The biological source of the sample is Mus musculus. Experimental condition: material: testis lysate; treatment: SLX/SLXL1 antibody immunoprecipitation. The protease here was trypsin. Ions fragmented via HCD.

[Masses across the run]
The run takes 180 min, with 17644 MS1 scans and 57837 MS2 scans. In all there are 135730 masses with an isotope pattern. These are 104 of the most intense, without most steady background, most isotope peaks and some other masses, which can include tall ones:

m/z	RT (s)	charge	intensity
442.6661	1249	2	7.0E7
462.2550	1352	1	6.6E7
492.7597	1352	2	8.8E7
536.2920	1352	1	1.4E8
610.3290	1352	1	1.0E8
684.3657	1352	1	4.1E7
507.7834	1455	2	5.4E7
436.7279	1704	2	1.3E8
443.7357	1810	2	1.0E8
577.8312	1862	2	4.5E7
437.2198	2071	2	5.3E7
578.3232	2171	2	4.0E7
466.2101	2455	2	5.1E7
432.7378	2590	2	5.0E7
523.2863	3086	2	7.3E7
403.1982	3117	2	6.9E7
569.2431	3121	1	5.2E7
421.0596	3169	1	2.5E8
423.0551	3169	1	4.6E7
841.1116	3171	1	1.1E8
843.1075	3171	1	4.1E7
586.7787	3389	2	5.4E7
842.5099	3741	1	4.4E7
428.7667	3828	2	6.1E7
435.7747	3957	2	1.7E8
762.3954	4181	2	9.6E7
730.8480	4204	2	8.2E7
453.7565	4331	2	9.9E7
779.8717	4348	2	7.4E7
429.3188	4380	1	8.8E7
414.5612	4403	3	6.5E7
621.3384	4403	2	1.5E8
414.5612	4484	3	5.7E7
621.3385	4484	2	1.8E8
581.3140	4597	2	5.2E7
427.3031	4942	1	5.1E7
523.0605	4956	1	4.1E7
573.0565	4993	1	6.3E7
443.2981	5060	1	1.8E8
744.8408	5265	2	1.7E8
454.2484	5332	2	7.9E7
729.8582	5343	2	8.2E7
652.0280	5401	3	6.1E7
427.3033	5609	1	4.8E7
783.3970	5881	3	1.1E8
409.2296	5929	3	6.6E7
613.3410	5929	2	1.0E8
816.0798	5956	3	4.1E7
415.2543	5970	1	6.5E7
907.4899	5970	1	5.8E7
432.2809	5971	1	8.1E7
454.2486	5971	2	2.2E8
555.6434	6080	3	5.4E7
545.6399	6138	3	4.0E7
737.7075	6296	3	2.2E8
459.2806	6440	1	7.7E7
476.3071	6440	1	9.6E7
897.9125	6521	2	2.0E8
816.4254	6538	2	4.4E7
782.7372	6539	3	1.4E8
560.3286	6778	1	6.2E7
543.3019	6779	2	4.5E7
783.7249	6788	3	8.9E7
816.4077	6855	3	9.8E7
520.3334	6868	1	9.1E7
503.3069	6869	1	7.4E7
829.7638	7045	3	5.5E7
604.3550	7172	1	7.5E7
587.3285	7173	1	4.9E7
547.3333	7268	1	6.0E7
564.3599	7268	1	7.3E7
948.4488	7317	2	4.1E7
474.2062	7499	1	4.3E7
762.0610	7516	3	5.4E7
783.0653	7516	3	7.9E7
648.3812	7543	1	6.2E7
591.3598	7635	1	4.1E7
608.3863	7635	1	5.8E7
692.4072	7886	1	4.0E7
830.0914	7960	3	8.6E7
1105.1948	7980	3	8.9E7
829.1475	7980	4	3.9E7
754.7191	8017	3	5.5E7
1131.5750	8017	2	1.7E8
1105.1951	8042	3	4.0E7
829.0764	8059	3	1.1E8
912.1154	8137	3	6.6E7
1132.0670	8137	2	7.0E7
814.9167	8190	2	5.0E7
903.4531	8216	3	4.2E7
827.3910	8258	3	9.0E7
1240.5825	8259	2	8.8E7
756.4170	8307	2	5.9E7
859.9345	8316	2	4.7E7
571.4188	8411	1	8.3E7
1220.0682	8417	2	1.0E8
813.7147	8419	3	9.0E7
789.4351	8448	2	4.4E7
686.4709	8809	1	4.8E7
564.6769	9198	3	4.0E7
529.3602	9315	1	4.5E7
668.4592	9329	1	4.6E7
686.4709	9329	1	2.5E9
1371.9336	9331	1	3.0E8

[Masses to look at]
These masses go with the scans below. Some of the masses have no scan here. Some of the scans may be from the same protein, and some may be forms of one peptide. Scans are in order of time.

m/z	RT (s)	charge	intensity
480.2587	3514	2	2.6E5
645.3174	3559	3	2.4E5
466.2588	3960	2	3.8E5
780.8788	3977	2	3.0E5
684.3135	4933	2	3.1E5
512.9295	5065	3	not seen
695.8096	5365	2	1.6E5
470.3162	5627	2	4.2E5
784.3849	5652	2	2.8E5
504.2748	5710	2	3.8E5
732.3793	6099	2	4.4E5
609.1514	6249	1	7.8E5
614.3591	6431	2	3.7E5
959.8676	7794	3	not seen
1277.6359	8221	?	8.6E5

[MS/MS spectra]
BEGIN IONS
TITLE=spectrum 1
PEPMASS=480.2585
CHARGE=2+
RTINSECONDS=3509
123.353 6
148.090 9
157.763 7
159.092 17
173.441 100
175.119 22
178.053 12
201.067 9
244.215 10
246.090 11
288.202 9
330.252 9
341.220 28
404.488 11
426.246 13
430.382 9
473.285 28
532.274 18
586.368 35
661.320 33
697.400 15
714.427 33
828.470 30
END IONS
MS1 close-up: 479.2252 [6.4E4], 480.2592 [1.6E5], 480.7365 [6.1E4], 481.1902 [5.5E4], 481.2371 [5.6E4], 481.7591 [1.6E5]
What each peak is: 175.119 = y1 +R, 288.202 = y2 +L, 473.285 = y4 +NA, 586.368 = y5 +L, 714.427 = y6 +Q, 828.470 = y7 +N, 246.090 = b2 +MN, 697.400 = y6-17
Possible sequences:
  MNQLNALR (0.99)
Protein: Outer dynein arm-docking complex subunit 3 (ODAD3, Q8BSN3)

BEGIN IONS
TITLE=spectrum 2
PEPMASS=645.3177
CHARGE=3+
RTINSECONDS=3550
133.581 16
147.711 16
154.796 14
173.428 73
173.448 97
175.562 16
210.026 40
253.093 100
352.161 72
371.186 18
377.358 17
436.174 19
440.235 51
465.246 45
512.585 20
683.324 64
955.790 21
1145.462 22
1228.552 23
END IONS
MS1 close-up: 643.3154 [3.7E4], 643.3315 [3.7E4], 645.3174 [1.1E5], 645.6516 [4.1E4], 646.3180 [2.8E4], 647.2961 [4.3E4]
What each peak is: 440.235 = y3 +HQR, 683.324 = y5 +QD, 1228.552 = y10, 253.093 = b2 +DH, 352.161 = b3 +V, 465.246 = b4 +L
Possible sequences:
  DHVLLQSEDTIQDHQR (0.90)
Protein: Outer dynein arm-docking complex subunit 3 (ODAD3, Q8BSN3)

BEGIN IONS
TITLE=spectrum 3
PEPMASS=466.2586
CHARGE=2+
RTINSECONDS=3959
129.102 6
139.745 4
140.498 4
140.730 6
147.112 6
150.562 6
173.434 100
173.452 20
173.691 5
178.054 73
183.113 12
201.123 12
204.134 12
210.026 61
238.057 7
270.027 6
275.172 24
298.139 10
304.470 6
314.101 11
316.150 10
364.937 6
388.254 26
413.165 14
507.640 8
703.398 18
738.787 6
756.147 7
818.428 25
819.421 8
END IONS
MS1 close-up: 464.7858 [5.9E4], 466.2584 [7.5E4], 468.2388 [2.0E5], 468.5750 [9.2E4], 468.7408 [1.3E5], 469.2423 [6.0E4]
What each peak is: 147.112 = y1 +K, 204.134 = y2 +G, 275.172 = y3 +A, 388.254 = y4 +L, 703.398 = y7 +DTV, 818.428 = y8 +D, 129.102 = y1-18, 201.123 = a2, 316.150 = a3
Possible sequences:
  LDDTVLAGK (0.98)
Protein: Outer dynein arm-docking complex subunit 3 (ODAD3, Q8BSN3)

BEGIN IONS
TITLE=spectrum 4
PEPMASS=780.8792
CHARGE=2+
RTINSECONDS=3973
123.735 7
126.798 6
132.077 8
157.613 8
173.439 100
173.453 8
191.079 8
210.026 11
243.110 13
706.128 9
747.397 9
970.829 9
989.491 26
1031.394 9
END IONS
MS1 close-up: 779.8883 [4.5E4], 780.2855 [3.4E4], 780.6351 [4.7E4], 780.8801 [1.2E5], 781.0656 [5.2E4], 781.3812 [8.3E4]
What each peak is: 747.397 = y6, 989.491 = y8 +NQ, 243.110 = b2 +NQ
Possible sequences:
  NQDTINQLQEETK (0.90)
Protein: Outer dynein arm-docking complex subunit 3 (ODAD3, Q8BSN3)

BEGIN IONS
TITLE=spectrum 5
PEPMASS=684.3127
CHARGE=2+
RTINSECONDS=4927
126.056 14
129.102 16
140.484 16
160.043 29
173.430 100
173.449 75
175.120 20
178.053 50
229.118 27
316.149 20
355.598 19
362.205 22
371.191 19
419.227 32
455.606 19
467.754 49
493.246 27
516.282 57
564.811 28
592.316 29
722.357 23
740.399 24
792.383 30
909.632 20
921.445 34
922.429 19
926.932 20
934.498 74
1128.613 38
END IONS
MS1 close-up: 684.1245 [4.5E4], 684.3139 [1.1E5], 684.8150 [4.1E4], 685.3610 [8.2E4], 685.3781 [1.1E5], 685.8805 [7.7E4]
What each peak is: 362.205 = y3 +NTK, 493.246 = y4 +M, 592.316 = y5 +V, 792.383 = y7 +AE, 921.445 = y8 +E, 229.118 = b2 +LD, 316.149 = b3 +S, 129.102 = y1-18
Possible sequences:
  LDSMEAEVMNTK (0.99)
Protein: Outer dynein arm-docking complex subunit 3 (ODAD3, Q8BSN3)

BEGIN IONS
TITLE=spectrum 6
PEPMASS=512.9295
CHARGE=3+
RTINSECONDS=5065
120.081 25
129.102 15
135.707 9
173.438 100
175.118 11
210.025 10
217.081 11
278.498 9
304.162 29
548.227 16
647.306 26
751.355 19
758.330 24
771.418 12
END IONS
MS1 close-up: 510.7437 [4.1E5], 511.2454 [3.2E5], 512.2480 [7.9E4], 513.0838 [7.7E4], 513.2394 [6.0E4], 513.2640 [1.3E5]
What each peak is: 175.118 = y1 +R, 304.162 = y2 +E, 548.227 = y4 +ED, 647.306 = y5 +V, 758.330 = y6-17, 120.081 = immonium F
Possible sequences:
  LKEIFMQVEDER (0.90)
Protein: Myosin-10 (Myh10, Q61879)

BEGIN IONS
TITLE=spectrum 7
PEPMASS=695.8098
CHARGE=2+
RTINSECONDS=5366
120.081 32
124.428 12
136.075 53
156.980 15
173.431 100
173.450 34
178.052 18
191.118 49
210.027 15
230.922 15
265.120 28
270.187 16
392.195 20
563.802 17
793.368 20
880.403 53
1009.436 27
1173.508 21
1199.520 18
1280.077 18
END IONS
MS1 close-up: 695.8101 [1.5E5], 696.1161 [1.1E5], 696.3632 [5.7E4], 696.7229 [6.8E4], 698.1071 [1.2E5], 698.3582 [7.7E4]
What each peak is: 392.195 = y3 +NMK, 793.368 = y6 +SQW, 880.403 = y7 +S, 1009.436 = y8 +E, 191.118 = a2, 120.081 = immonium F, 136.075 = immonium Y
Possible sequences:
  AFYESSQWNMK (0.90)
Protein: Outer dynein arm-docking complex subunit 3 (ODAD3, Q8BSN3)

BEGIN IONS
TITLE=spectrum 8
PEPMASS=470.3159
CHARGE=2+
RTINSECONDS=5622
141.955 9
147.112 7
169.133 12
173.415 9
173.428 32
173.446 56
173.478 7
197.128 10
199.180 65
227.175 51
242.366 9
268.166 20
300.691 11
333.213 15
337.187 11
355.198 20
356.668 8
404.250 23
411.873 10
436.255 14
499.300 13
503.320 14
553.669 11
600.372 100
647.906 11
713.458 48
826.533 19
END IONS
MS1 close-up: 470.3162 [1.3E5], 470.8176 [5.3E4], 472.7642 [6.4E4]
What each peak is: 147.112 = y1 +K, 333.213 = y3 +SV, 404.250 = y4 +A, 503.320 = y5 +V, 600.372 = y6 +P, 300.691 = y6^2, 713.458 = y7 +L, 826.533 = y8 +L, 227.175 = b2 +IL, 199.180 = a2, 169.133 = internal PV-28, 197.128 = internal PV, 268.166 = internal PVA, 355.198 = internal PVAS
Possible sequences:
  ILLPVASVK (0.99)
Protein: Outer dynein arm-docking complex subunit 3 (ODAD3, Q8BSN3)

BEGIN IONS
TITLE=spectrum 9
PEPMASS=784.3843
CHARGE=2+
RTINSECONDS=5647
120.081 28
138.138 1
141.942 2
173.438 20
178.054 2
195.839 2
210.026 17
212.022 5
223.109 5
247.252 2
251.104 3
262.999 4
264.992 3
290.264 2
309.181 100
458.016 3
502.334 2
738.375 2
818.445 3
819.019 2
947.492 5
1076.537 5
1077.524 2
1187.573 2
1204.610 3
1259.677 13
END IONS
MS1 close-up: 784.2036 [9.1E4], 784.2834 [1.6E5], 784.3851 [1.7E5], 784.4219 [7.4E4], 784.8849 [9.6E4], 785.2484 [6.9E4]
What each peak is: 818.445 = y7, 947.492 = y8 +E, 1076.537 = y9 +E, 251.104 = b2 +SY, 1187.573 = y10-17, 223.109 = a2
Possible sequences:
  SYLQEESLNLESR (0.90)
Protein: Outer dynein arm-docking complex subunit 3 (ODAD3, Q8BSN3)

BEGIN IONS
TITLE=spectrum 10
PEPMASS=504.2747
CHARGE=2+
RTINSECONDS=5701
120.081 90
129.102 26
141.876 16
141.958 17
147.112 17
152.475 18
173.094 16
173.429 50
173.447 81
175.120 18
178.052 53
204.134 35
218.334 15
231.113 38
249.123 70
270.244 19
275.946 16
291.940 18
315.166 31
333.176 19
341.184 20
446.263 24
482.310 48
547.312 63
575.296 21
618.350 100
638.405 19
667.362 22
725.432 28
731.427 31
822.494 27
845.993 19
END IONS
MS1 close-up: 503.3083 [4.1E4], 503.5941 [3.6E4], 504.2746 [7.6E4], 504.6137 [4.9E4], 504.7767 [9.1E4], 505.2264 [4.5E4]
What each peak is: 147.112 = y1 +K, 204.134 = y2 +G, 333.176 = y3 +E, 446.263 = y4 +L, 547.312 = y5 +T, 618.350 = y6 +A, 731.427 = y7 +L, 129.102 = y1-18, 315.166 = y3-18, 249.123 = a2, 120.081 = immonium F
Possible sequences:
  EFLATLEGK (0.99)
Protein: Outer dynein arm-docking complex subunit 3 (ODAD3, Q8BSN3)

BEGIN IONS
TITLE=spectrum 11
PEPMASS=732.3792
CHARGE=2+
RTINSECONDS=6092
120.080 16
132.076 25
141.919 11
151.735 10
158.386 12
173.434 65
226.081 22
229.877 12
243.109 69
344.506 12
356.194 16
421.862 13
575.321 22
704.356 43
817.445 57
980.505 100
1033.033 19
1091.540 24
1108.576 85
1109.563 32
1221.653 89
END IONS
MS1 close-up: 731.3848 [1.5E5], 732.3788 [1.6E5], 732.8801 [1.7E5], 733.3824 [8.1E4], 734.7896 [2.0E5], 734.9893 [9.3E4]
What each peak is: 575.321 = y5, 704.356 = y6 +E, 817.445 = y7 +L, 980.505 = y8 +Y, 1108.576 = y9 +Q, 1221.653 = y10 +L, 243.109 = b2 +NQ, 356.194 = b3 +L, 1091.540 = y9-17, 226.081 = b2-17
Possible sequences:
  NQLQYLEESAIR (0.99)
Protein: Outer dynein arm-docking complex subunit 3 (ODAD3, Q8BSN3)

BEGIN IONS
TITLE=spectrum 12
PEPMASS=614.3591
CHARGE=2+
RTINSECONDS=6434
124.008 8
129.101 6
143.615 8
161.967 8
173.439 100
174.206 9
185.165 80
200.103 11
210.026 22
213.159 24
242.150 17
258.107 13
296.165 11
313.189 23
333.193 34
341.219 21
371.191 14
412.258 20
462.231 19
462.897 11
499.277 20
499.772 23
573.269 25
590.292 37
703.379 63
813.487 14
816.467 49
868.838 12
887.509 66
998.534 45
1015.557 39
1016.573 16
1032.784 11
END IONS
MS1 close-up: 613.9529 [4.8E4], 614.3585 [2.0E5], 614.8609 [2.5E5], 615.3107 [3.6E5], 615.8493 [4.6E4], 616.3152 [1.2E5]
What each peak is: 333.193 = y2 +WK, 462.231 = y3 +E, 590.292 = y4 +Q, 703.379 = y5 +I, 816.467 = y6 +I, 887.509 = y7 +A, 1015.557 = y8 +Q, 213.159 = b2 +VI, 341.219 = b3 +Q, 412.258 = b4 +A, 129.101 = y1-18, 573.269 = y4-17, 998.534 = y8-17, 499.277 = y8-18^2, 499.772 = y8-17^2, 185.165 = a2, 200.103 = internal QA, 242.150 = internal IQ, 258.107 = internal QE, 313.189 = internal IQA, 371.191 = internal IQE
Possible sequences:
  VIQAIIQEWK (0.99)
Protein: Outer dynein arm-docking complex subunit 3 (ODAD3, Q8BSN3)

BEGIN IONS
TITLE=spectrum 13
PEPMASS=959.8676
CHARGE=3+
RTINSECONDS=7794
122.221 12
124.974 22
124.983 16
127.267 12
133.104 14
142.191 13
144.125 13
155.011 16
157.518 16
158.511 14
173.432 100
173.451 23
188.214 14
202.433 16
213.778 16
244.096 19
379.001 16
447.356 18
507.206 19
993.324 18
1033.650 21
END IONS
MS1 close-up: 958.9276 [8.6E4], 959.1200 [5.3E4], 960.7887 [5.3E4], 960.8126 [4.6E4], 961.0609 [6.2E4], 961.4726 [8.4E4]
What each peak is: no assignments
Possible sequences: no peptide assigned

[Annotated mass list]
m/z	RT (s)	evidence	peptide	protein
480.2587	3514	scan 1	MNQLNALR	ODAD3
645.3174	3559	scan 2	DHVLLQSEDTIQDHQR	ODAD3
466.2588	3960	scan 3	LDDTVLAGK	ODAD3
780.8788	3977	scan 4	NQDTINQLQEETK	ODAD3
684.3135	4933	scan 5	LDSMEAEVMNTK	ODAD3
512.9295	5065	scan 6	LKEIFMQVEDER	Myh10
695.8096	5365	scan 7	AFYESSQWNMK	ODAD3
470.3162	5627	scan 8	ILLPVASVK	ODAD3
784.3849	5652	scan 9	SYLQEESLNLESR	ODAD3
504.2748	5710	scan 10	EFLATLEGK	ODAD3
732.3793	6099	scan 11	NQLQYLEESAIR	ODAD3
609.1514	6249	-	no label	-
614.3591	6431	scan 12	VIQAIIQEWK	ODAD3
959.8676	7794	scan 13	no label	-
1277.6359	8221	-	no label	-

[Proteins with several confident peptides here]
- Scans 1, 2, 3, 4, 5, 7, 8, 9, 10, 11 and 12: 11 peptides of Outer dynein arm-docking complex subunit 3 (ODAD3, Q8BSN3). These scans cover residues 82-92, 94-106, 122-131, 157-164, 231-255, 277-288, 321-336, 474-482, 526-534 and 542-550 of its 593 residues.